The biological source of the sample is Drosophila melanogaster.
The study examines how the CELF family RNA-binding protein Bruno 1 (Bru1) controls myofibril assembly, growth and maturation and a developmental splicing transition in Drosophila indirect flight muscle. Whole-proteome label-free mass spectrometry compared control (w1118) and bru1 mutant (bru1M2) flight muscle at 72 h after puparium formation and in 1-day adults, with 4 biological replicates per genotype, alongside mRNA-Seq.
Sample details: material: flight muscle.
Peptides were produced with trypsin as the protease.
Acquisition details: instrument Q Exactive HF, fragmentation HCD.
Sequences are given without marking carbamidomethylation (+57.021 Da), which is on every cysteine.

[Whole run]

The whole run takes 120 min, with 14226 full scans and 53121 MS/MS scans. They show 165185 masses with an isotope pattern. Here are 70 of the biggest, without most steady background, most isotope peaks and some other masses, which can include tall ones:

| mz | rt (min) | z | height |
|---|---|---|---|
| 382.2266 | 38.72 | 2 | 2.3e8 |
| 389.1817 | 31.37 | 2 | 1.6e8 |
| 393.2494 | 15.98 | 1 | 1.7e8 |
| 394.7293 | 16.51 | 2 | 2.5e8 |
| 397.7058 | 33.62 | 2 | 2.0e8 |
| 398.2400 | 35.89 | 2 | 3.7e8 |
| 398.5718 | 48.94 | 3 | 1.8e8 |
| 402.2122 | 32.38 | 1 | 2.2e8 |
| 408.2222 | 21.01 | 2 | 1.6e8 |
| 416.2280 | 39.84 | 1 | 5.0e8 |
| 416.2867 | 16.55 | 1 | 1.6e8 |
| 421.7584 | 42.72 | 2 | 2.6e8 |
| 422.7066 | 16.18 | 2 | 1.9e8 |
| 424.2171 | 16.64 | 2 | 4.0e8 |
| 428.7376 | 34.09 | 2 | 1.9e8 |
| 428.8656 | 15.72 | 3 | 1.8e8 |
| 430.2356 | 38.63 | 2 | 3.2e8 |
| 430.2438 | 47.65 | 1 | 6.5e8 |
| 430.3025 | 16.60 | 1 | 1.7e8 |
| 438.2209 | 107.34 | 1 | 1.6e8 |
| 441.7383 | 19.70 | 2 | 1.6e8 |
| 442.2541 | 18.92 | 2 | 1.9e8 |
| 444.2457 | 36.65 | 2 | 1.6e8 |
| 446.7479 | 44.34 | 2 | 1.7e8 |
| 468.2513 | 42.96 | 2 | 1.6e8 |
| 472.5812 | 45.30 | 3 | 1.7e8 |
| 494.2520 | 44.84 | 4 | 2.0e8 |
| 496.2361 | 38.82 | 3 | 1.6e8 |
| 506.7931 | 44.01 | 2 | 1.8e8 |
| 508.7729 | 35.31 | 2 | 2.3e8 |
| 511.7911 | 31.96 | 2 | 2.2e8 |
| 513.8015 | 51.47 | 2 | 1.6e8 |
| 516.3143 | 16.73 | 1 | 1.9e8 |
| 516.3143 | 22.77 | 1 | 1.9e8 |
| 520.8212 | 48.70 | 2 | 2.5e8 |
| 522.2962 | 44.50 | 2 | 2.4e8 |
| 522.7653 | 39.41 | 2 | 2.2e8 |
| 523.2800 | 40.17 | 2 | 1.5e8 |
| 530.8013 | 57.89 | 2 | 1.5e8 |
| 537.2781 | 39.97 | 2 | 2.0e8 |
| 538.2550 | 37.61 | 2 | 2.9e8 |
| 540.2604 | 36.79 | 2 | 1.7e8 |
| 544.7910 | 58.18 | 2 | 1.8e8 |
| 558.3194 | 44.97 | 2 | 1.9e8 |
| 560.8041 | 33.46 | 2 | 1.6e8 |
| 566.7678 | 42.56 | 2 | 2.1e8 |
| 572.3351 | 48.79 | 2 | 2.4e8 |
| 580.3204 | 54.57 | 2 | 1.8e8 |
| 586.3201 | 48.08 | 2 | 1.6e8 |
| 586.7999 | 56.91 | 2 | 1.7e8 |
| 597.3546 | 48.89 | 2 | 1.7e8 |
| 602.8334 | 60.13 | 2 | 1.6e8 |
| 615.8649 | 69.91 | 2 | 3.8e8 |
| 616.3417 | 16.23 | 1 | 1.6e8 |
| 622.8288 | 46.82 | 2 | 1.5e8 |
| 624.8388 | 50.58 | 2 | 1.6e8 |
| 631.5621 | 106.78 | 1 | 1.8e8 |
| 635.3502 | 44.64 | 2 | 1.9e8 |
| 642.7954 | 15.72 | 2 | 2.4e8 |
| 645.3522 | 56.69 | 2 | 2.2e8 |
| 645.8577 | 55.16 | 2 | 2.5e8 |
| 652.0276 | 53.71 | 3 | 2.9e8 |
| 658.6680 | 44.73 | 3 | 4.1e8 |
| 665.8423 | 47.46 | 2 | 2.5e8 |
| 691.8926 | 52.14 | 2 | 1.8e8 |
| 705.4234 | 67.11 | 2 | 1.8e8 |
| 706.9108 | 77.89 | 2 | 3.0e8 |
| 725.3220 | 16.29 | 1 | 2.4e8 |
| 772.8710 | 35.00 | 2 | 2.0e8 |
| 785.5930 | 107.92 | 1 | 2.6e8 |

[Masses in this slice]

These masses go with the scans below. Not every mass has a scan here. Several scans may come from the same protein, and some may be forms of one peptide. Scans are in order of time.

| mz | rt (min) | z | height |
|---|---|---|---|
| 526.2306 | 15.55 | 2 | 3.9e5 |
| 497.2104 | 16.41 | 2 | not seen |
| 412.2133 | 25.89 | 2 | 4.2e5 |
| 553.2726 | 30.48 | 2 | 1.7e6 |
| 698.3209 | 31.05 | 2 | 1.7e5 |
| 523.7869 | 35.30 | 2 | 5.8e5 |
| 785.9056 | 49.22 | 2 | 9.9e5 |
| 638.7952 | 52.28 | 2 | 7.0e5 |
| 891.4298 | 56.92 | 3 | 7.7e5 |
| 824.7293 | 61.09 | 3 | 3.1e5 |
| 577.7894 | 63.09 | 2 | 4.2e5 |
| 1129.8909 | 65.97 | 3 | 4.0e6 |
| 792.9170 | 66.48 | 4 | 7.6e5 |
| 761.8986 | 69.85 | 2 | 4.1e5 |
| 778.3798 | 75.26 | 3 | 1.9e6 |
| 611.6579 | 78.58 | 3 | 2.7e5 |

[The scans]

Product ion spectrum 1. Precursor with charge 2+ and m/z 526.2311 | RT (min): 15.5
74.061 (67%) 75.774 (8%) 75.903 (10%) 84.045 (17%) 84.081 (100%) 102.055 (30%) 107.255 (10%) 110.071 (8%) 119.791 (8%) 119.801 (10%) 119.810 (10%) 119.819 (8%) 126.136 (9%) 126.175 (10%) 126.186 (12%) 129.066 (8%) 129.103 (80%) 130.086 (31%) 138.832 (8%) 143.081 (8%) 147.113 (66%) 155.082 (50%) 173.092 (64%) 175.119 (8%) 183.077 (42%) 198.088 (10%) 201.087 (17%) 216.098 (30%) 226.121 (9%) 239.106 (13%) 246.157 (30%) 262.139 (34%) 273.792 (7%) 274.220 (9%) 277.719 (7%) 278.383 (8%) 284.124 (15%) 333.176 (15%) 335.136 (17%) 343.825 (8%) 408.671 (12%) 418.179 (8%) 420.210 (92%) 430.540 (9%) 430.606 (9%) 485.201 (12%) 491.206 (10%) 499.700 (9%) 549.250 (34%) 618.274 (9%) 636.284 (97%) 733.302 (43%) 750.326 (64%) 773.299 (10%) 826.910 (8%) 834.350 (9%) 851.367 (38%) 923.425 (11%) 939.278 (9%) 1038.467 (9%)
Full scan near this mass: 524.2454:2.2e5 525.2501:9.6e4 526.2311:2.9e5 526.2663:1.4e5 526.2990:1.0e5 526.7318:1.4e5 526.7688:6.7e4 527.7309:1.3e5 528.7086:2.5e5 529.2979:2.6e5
Assignment: EATNSESADK - confident, 99%
Fragment matches: y_1 +K 147.113 | y_2 +D 262.139 | y_3 +A 333.176 | y_4 +S 420.210 | y_5 +E 549.250 | y_6 +S 636.284 | y_7 +N 750.326 | y_8 +T 851.367 | b_2 +EA 201.087 | y_1-H2O 129.103 | y_1-NH3 130.086 | y_6-H2O 618.274 | y_7-NH3 733.302 | y_8-NH3 834.350 | b_2-H2O 183.077 | b_3-H2O 284.124 | b_5-H2O 485.201 | b_8-NH3 773.299 | a_1 102.055 | a_2 173.092 | internal TN-H2O 198.088 | internal TN 216.098 | imm T 74.061 | imm E-H2O 84.045 | imm K-NH3 84.081

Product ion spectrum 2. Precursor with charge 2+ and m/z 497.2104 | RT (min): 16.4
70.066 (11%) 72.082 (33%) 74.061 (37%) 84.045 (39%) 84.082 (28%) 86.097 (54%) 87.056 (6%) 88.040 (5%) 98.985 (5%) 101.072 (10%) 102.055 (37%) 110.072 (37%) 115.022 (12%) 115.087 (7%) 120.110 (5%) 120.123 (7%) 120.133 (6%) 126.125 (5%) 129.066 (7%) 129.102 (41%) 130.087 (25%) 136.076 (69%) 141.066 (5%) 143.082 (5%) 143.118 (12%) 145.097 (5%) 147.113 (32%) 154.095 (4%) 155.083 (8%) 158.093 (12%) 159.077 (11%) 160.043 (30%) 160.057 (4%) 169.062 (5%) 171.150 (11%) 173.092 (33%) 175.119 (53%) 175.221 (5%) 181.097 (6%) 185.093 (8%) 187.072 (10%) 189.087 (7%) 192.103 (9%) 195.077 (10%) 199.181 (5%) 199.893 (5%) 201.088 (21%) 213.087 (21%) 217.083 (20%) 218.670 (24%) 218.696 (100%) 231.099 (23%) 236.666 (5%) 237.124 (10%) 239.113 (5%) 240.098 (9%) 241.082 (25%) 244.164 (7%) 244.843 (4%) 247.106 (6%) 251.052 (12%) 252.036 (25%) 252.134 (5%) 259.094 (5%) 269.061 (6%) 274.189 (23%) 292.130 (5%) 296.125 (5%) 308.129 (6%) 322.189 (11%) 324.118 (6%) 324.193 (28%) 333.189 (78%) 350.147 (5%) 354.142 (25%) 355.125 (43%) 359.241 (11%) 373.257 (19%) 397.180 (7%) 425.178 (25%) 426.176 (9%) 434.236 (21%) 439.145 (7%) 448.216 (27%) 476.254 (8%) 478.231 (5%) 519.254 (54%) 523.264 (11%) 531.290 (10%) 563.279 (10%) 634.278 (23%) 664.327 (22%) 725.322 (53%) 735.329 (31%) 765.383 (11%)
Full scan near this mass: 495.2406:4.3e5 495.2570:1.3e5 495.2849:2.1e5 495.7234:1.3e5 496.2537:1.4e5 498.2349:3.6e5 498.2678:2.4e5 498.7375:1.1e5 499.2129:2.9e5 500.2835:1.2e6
Assignment: EETDADGTR - confident, 99%
Fragment matches: y_1 +R 175.119 | y_3 +GT 333.189 | y_4 +D 448.216 | y_5 +A 519.254 | y_6 +D 634.278 | y_7 +T 735.329 | b_2 +EE 259.094 | y_1-NH3 158.093 | b_2-H2O 241.082 | a_1 102.055 | a_2 231.099 | imm T 74.061 | imm E-H2O 84.045 | imm D 88.040

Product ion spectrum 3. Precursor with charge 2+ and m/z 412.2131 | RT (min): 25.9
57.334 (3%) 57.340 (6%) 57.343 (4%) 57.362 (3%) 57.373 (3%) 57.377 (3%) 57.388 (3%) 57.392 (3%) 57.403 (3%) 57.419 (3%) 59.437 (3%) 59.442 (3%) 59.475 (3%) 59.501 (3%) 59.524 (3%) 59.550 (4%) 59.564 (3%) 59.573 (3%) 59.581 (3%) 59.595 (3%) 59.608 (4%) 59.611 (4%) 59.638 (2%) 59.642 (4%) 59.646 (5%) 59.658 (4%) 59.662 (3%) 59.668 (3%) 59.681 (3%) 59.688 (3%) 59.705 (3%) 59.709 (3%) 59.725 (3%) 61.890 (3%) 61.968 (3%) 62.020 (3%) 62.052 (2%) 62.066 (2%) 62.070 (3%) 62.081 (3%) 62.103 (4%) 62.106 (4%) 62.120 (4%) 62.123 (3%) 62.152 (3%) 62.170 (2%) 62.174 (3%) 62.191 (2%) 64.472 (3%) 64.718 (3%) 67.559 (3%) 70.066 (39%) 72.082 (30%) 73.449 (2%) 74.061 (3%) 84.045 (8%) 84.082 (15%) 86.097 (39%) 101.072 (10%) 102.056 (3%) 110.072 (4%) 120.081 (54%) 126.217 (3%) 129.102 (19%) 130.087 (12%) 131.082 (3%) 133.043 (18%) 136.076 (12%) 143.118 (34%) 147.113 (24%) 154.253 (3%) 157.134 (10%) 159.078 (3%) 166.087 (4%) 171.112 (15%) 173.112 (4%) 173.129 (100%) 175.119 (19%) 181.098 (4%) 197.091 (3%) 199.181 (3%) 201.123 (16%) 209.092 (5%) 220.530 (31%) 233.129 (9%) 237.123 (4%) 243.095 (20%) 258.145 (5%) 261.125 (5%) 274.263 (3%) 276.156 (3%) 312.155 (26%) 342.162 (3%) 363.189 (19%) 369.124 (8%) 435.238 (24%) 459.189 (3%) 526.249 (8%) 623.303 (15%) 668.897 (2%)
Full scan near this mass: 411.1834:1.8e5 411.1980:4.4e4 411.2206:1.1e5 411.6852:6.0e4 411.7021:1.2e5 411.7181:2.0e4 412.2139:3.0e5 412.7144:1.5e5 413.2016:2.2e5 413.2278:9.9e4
Assignment: TVPYSEK - confident, 98%
Fragment matches: y_1 +K 147.113 | y_2 +E 276.156 | y_3 +S 363.189 | y_4 +Y 526.249 | y_5 +P 623.303 | y_5++ 312.155 | b_2 +TV 201.123 | y_1-H2O 129.102 | y_1-NH3 130.087 | y_2-H2O 258.145 | a_1 74.061 | a_2 173.129 | imm P 70.066 | imm V 72.082 | imm E-H2O 84.045 | imm K-NH3 84.082 | imm E 102.056 | imm Y 136.076

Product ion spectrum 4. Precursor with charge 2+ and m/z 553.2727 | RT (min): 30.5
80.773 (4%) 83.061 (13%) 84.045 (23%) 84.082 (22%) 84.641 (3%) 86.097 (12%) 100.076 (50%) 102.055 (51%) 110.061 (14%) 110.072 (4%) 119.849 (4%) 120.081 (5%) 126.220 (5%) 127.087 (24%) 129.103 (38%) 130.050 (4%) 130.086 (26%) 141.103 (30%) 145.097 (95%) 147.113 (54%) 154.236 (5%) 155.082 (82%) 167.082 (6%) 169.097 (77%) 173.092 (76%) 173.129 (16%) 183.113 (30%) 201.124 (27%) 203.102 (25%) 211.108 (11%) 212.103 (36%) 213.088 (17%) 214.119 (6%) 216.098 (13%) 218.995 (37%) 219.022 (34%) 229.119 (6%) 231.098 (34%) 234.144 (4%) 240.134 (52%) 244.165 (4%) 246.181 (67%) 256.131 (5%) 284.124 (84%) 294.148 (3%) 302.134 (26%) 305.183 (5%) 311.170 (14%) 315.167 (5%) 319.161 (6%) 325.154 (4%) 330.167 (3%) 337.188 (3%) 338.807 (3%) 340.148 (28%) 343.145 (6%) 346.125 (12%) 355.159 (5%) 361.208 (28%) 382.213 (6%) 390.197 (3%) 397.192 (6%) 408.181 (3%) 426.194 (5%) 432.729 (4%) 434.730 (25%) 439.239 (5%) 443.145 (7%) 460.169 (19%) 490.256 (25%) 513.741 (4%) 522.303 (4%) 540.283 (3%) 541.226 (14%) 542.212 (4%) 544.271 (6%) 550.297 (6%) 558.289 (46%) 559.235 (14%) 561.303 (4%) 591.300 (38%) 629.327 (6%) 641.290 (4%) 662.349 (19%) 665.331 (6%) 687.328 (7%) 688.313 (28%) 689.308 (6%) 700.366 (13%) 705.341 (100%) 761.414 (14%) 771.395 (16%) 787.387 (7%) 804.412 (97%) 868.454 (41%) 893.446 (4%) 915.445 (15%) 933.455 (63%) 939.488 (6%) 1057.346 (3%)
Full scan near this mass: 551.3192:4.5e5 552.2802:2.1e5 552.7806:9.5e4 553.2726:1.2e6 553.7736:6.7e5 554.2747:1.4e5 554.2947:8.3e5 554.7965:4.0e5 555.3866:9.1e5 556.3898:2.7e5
Assignment: ATEVNTEDVK - confident, 99%
Fragment matches: y_1 +K 147.113 | y_2 +V 246.181 | y_3 +D 361.208 | y_4 +E 490.256 | y_5 +T 591.300 | y_6 +N 705.341 | y_7 +V 804.412 | y_8 +E 933.455 | b_2 +AT 173.092 | b_3 +E 302.134 | y_1-H2O 129.103 | y_1-NH3 130.086 | y_6-H2O 687.328 | y_6-NH3 688.313 | y_7-NH3 787.387 | y_8-H2O 915.445 | b_2-H2O 155.082 | b_3-H2O 284.124 | a_2 145.097 | precursor-H2O++ 544.271 | internal EV-CO 201.124 | internal TE-CO 203.102 | internal EV-H2O 211.108 | internal TE-H2O 213.088 | internal VN 214.119 | internal NT 216.098 | internal EV 229.119 | internal TE 231.098 | internal VNT 315.167 | internal TEV 330.167 | internal TED 346.125 | internal NTED 460.169 | imm E-H2O 84.045 | imm K-NH3 84.082 | imm E 102.055

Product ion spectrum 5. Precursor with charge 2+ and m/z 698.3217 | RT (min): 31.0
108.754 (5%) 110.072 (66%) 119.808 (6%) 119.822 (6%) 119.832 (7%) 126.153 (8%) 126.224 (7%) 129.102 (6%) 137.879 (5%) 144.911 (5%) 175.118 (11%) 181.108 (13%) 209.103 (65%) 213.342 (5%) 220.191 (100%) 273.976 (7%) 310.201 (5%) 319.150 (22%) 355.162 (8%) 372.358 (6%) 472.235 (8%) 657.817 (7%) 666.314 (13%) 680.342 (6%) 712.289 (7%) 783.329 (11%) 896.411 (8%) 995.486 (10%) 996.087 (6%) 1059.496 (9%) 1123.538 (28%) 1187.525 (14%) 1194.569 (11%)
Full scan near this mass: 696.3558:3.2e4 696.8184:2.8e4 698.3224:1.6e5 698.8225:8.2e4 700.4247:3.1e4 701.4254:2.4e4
Assignment: HAQYLASTSM[Oxidation]DR - confident, 99%
Fragment matches: y_1 +R 175.118 | y_6 712.289 | y_7 +A 783.329 | y_8 +L 896.411 | y_10 +QY 1187.525 | b_2 +HA 209.103 | y_10-CH4SO 1123.538 | y_11-CH4SO 1194.569 | b_3-H2O 319.150 | a_2 181.108 | precursor-CH4SO++ 666.314 | imm H 110.072

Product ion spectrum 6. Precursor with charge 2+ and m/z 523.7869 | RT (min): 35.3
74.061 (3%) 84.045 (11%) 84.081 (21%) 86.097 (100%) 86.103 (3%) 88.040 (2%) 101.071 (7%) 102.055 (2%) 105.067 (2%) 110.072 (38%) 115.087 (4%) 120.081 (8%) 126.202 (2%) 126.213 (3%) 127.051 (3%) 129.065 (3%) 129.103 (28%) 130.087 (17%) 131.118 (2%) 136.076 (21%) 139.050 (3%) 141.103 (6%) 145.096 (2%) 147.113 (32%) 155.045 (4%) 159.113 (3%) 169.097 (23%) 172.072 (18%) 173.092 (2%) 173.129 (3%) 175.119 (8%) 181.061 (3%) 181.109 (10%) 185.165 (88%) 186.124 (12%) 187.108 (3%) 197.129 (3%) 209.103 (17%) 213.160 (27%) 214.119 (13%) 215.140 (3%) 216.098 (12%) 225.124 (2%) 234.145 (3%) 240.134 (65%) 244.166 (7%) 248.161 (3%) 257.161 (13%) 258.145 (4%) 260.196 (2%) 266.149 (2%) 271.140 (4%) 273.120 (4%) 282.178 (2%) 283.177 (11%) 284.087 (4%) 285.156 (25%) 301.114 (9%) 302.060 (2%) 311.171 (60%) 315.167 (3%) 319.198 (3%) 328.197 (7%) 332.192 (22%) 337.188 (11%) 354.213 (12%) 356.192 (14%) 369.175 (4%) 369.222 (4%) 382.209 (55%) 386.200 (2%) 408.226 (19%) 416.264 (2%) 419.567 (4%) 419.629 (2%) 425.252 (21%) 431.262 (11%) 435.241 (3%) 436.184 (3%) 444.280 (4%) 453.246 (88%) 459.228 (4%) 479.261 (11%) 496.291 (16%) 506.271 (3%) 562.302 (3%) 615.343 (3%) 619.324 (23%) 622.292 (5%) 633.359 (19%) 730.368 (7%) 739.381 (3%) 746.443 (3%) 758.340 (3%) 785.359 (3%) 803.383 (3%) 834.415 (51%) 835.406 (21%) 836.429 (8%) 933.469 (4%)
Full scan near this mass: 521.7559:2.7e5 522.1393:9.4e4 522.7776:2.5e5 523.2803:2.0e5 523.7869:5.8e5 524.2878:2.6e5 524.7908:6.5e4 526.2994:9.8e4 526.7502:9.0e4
Assignment: LVSQGMVGQK - confident, 99%
Fragment matches: y_1 +K 147.113 | y_3 +GQ 332.192 | y_4 +V 431.262 | y_5 +M 562.302 | y_6 +G 619.324 | y_8 +SQ 834.415 | b_2 +LV 213.160 | y_1-H2O 129.103 | y_1-NH3 130.087 | y_2-H2O 257.161 | y_2-NH3 258.145 | y_3-NH3 315.167 | a_2 185.165 | internal SQG 273.120 | internal VGQ 285.156 | imm Q-NH3 84.045 | imm K-NH3 84.081 | imm L/I 86.097 | imm Q 101.071

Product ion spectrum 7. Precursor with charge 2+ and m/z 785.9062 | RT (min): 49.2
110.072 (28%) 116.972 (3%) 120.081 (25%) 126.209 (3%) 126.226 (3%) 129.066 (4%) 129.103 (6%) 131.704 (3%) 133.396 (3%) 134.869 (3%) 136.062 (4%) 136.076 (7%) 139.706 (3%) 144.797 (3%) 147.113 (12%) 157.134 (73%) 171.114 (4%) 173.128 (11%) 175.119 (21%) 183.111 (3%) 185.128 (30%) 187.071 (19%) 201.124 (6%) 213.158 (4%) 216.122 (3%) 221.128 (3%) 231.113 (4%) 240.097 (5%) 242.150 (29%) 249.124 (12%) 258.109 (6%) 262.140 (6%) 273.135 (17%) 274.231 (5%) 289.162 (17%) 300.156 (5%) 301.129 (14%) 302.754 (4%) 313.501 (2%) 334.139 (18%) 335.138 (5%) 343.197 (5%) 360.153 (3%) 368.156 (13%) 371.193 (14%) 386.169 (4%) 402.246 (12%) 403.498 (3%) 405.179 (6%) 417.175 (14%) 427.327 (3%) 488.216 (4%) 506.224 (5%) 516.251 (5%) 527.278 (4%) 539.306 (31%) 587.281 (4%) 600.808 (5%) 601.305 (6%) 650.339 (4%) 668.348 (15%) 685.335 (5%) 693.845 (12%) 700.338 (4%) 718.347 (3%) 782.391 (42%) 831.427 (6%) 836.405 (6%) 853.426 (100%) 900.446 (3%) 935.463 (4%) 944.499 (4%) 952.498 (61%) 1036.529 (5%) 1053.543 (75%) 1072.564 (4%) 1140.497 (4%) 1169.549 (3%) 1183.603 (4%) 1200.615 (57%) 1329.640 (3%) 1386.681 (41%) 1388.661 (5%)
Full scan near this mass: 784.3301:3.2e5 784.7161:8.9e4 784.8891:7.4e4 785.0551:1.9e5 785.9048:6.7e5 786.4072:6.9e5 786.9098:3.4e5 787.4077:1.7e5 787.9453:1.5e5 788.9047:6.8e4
Assignment: AIGEFTVANEHLNR - confident, 99%
Fragment matches: y_1 +R 175.119 | y_2 +N 289.162 | y_3 +L 402.246 | y_4 +H 539.306 | y_5 +E 668.348 | y_6 +N 782.391 | y_7 +A 853.426 | y_8 +V 952.498 | y_9 +T 1053.543 | y_9++ 527.278 | y_10 +F 1200.615 | y_10++ 600.808 | y_12 +GE 1386.681 | y_12++ 693.845 | b_2 +AI 185.128 | b_3 +G 242.150 | b_4 +E 371.193 | b_11 1169.549 | y_5-H2O 650.339 | y_7-NH3 836.405 | y_8-NH3 935.463 | y_9-NH3 1036.529 | y_12-NH3++ 685.335 | b_6-H2O 601.305 | a_2 157.134 | a_4 343.197 | internal IG 171.114 | internal TV-CO 173.128 | internal TV-H2O 183.111 | internal GE 187.071 | internal TV 201.124 | internal FT-CO 221.128 | internal FT-H2O 231.113 | internal FT 249.124 | internal IGE 300.156 | internal GEF 334.139 | imm H 110.072 | imm F 120.081

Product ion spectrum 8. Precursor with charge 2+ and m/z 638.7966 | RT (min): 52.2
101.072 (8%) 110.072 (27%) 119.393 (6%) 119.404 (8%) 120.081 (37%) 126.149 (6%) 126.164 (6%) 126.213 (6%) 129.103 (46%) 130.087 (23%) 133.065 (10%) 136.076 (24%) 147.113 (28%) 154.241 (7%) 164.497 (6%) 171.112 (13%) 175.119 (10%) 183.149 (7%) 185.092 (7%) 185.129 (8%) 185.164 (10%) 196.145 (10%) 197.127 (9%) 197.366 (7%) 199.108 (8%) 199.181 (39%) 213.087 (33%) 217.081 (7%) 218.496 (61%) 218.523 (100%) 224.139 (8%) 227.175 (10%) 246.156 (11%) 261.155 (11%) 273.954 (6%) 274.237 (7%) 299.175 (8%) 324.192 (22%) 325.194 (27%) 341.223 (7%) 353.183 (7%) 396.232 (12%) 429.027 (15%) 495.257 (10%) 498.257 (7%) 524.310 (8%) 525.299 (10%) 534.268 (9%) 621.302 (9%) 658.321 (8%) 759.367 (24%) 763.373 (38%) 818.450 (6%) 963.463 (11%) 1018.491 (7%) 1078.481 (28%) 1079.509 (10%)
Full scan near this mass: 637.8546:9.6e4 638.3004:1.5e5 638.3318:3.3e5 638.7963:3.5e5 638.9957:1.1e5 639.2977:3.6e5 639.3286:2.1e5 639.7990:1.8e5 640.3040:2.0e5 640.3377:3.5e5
Assignment: TPDGFTYSFNK - confident, 99%
Fragment matches: y_1 +K 147.113 | y_2 +N 261.155 | y_4 +SF 495.257 | y_5 +Y 658.321 | y_6 +T 759.367 | y_8 +GF 963.463 | y_9 +D 1078.481 | b_2 +TP 199.108 | y_1-H2O 129.103 | y_1-NH3 130.087 | a_2 171.112 | imm F 120.081 | imm Y 136.076

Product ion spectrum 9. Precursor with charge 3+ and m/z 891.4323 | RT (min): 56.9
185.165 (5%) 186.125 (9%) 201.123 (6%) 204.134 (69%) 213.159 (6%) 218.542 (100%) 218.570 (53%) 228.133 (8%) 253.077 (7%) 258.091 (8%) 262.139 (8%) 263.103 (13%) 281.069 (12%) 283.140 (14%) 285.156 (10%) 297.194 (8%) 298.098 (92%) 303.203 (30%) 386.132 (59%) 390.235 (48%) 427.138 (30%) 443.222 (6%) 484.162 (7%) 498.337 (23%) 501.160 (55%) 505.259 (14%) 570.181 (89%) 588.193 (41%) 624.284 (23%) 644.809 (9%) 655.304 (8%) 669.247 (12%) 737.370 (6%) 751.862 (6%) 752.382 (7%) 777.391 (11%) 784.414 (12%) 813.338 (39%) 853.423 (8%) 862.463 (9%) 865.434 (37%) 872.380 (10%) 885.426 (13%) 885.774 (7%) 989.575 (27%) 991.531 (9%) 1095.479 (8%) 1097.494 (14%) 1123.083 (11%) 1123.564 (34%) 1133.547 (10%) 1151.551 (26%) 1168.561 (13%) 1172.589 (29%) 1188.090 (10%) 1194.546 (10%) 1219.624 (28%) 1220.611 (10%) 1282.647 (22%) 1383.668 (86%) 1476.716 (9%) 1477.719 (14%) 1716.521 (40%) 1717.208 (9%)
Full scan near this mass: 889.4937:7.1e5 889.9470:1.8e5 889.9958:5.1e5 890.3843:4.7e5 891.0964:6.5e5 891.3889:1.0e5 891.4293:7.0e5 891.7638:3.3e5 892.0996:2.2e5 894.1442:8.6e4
Assignment: CHEGPVTGLSLHPTGDYLLSTSSDK via the M+1 peak - probable, 90%
Fragment matches: y_2 +DK 262.139 | y_6 624.284 | y_7 +L 737.370 | y_13 1383.668 | b_2 +CH 298.098 | b_3 +E 427.138 | b_4 +G 484.162 | b_11 1151.551 | b_12++ +H 644.809 | y_14-H2O++ 751.862 | b_11-H2O 1133.547 | a_11 1123.564 | precursor-NH3+++ 885.426

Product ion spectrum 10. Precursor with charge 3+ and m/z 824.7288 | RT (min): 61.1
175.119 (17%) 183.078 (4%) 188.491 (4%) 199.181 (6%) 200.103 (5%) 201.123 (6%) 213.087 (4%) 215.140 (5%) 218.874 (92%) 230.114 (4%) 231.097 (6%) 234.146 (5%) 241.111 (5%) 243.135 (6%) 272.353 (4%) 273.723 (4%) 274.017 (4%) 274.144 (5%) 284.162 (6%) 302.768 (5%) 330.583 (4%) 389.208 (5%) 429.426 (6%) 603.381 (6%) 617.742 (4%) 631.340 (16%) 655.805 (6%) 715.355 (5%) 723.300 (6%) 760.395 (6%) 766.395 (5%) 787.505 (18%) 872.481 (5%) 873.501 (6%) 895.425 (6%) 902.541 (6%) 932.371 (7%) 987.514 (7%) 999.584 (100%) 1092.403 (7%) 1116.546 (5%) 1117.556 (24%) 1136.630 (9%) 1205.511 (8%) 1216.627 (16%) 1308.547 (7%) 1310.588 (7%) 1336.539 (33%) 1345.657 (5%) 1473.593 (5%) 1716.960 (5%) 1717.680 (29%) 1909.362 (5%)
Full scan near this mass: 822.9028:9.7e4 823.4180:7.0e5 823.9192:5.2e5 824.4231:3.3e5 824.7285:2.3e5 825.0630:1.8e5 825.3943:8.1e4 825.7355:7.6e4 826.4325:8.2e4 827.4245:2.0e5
Assignment: IRCEEEDCIMHPDALTILTR - probable, 90%
Fragment matches: y_1 +R 175.119 | y_5 603.381 | y_7 +AL 787.505 | y_8 +D 902.541 | y_9 +P 999.584 | y_10 +H 1136.630 | b_7 932.371 | b_8 +C 1092.403 | b_9 +I 1205.511 | b_10 +M 1336.539 | b_11 +H 1473.593 | a_10 1308.547

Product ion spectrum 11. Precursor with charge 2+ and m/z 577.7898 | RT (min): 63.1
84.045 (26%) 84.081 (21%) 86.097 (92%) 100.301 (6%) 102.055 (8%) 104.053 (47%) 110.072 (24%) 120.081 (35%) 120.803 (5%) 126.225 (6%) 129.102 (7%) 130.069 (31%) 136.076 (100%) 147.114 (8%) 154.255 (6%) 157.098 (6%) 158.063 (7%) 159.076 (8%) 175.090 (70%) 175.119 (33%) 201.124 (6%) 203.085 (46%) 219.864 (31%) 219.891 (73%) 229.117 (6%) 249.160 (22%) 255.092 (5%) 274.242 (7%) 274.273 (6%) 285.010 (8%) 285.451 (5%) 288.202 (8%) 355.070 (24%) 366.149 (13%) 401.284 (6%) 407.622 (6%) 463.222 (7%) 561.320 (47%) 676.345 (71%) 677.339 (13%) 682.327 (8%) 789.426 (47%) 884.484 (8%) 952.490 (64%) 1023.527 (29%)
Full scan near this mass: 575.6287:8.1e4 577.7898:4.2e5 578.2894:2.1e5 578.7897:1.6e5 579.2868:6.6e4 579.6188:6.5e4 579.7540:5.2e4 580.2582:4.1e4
Assignment: MAYLDCILR - confident, 99%
Fragment matches: y_1 +R 175.119 | y_2 +L 288.202 | y_3 +I 401.284 | y_4 +C 561.320 | y_5 +D 676.345 | y_6 +L 789.426 | y_7 +Y 952.490 | y_8 +A 1023.527 | b_2 +MA 203.085 | b_3 +Y 366.149 | a_2 175.090 | internal LD-CO 201.124 | internal LD 229.117 | imm L/I 86.097 | imm M 104.053 | imm Y 136.076

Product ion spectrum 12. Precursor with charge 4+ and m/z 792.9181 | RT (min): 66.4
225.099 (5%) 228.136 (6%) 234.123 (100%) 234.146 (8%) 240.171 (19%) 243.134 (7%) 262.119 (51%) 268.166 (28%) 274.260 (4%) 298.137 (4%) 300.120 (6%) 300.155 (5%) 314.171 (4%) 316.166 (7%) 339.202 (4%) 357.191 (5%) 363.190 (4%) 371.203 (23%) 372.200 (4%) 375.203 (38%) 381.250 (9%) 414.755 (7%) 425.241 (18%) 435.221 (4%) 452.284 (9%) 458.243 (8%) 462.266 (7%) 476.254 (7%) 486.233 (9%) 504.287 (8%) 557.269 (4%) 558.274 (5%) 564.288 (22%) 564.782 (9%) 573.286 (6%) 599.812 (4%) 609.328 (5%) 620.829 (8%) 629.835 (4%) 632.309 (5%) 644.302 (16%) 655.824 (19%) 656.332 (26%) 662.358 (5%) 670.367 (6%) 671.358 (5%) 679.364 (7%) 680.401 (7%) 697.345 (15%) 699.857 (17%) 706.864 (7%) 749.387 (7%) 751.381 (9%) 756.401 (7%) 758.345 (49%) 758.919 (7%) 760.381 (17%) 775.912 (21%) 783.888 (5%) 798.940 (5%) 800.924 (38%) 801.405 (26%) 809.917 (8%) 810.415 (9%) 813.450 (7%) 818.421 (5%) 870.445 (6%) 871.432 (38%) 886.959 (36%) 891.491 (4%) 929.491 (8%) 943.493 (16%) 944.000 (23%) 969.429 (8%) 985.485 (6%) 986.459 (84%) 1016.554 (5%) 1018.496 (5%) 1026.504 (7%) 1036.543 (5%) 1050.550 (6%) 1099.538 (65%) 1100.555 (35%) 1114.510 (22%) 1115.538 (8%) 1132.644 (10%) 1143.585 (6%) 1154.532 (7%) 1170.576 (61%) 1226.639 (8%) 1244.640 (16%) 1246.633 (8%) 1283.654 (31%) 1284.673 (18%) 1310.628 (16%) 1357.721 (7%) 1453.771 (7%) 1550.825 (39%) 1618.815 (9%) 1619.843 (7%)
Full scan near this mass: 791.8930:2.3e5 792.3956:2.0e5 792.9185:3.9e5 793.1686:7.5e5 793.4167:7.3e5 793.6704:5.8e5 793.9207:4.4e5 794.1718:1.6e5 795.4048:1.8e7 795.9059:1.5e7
Assignment: NFLTVASHPGLHSASVPGILALDINSADHSK - confident, 99%
Fragment matches: y_2 +SK 234.146 | y_3 +H 371.203 | y_4 +D 486.233 | y_5 +A 557.269 | y_6 +S 644.302 | y_7 +N 758.345 | y_8 +I 871.432 | y_9 +D 986.459 | y_10 +L 1099.538 | y_11 +A 1170.576 | y_12 +L 1283.654 | y_14 +GI 1453.771 | y_15 +P 1550.825 | y_15++ 775.912 | b_2 +NF 262.119 | b_3 +L 375.203 | b_4 +T 476.254 | b_8 870.445 | b_15++ 760.381 | b_16 +V 1618.815 | b_16++ 809.917 | b_18++ +PG 886.959 | b_19++ +I 943.493 | y_9-NH3 969.429 | b_3-H2O 357.191 | b_4-H2O 458.243 | b_15-H2O++ 751.381 | b_16-H2O++ 800.924 | b_16-NH3++ 801.405 | a_2 234.123 | internal SH 225.099 | internal IN 228.136 | internal PGL 268.166 | internal ALD 300.155 | internal PGIL 381.250 | internal PGILA 452.284 | b_16++ isotope 810.415 | b_19++ isotope 944.000

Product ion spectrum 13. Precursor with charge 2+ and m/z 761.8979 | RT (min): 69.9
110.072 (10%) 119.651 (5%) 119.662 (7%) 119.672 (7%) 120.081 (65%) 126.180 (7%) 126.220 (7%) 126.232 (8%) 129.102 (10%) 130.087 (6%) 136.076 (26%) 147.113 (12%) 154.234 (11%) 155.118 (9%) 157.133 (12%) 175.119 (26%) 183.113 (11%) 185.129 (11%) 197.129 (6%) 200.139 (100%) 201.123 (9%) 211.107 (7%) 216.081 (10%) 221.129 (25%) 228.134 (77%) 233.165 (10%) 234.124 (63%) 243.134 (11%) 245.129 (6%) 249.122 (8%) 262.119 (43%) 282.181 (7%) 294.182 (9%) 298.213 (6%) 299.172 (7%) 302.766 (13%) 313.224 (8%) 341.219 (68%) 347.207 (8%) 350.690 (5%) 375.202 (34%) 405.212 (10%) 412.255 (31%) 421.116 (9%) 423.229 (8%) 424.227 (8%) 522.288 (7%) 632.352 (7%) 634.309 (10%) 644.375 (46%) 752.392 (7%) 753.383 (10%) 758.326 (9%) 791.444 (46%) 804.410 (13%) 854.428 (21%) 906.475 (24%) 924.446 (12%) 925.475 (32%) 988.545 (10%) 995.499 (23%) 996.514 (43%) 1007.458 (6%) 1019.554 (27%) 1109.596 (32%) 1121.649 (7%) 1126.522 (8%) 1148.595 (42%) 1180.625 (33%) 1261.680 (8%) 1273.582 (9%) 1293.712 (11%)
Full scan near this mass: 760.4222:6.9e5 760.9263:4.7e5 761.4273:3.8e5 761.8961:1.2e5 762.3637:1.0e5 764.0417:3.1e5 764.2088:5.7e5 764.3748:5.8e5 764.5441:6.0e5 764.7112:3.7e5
Assignment: NFIELDFPTVTAR - confident, 99%
Fragment matches: y_1 +R 175.119 | y_3 +TA 347.207 | y_6 +PTV 644.375 | y_7 +F 791.444 | y_8 +D 906.475 | y_9 +L 1019.554 | y_10 +E 1148.595 | y_11 +I 1261.680 | b_2 +NF 262.119 | b_3 +I 375.202 | a_2 234.124 | precursor-NH3++ 753.383 | imm F 120.081

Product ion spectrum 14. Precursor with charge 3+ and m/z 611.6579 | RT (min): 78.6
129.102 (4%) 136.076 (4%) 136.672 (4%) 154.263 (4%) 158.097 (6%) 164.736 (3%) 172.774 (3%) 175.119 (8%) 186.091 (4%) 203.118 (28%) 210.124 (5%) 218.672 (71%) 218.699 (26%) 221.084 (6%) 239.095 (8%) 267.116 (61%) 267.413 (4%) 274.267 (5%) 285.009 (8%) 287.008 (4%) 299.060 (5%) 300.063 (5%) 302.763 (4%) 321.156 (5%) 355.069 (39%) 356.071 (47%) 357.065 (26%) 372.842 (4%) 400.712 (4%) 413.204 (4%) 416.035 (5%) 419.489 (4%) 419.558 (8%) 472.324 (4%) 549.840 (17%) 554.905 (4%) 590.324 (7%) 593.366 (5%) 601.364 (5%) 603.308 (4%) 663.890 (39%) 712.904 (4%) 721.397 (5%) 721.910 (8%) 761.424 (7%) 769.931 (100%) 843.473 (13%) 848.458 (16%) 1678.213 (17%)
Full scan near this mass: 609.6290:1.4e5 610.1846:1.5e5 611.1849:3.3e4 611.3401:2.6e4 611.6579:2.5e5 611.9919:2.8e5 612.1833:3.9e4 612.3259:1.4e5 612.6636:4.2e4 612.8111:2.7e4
Assignment: M[Oxidation]FPDIDREVIEAILR - confident, 99%
Fragment matches: y_1 +R 175.119 | y_4 +AIL 472.324 | y_5 +E 601.364 | y_9++ 549.840 | y_11++ +ID 663.890 | y_12++ +D 721.397 | y_13++ +P 769.931 | y_14++ +F 843.473 | y_12-NH3++ 712.904 | y_13-NH3++ 761.424 | a_2 267.116 | precursor-CH4SO+++ 590.324

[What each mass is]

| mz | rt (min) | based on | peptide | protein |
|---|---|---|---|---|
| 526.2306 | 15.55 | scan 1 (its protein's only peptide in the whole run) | EATNSESADK | Dnaaf5 (rests on one peptide) |
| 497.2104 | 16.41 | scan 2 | EETDADGTR | Cpr100A |
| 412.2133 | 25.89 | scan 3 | TVPYSEK | rept |
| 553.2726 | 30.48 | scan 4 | ATEVNTEDVK | rept |
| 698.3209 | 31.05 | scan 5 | HAQYLASTSM[Oxidation]DR | Prp19 |
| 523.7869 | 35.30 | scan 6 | LVSQGMVGQK | rept |
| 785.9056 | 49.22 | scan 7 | AIGEFTVANEHLNR | CG16985 protein (Q9VZZ6) |
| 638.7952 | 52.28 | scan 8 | TPDGFTYSFNK | Cpr100A |
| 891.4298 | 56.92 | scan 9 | CHEGPVTGLSLHPTGDYLLSTSSDK via the M+1 peak | Prp19 |
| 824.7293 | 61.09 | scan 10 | IRCEEEDCIMHPDALTILTR | rept |
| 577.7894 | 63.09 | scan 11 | MAYLDCILR | CG16985 protein (Q9VZZ6) |
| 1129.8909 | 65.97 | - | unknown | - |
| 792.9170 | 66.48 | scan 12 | NFLTVASHPGLHSASVPGILALDINSADHSK | Prp19 |
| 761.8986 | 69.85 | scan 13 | NFIELDFPTVTAR | Leucine carboxyl methyltransferase 1 (M9NF32) |
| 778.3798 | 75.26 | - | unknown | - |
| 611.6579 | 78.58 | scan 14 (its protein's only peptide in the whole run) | M[Oxidation]FPDIDREVIEAILR | GH08896p (Q8SZU6) (rests on one peptide) |

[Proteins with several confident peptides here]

- Scans 2 and 8: 2 peptides of Cuticular protein 100A (Cpr100A, Q9VA32). These scans cover residues 55-63 and 230-240 of its 241 residues.
- Scans 3, 4, 6 and 10: 4 peptides of RuvB-like helicase 2 (rept, Q9V3K3). These scans cover residues 37-46, 355-361, 369-388 and 414-423 of its 481 residues.
- Scans 5, 9 and 12: 3 peptides of Pre-mRNA-processing factor 19 (Prp19, Q7KLW9). These scans cover residues 207-237, 305-329 and 486-497 of its 505 residues.
- Scans 7 and 11: 2 peptides of CG16985 protein (BcDNA:RE30174, Q9VZZ6). These scans cover residues 41-54 and 115-123 of its 149 residues.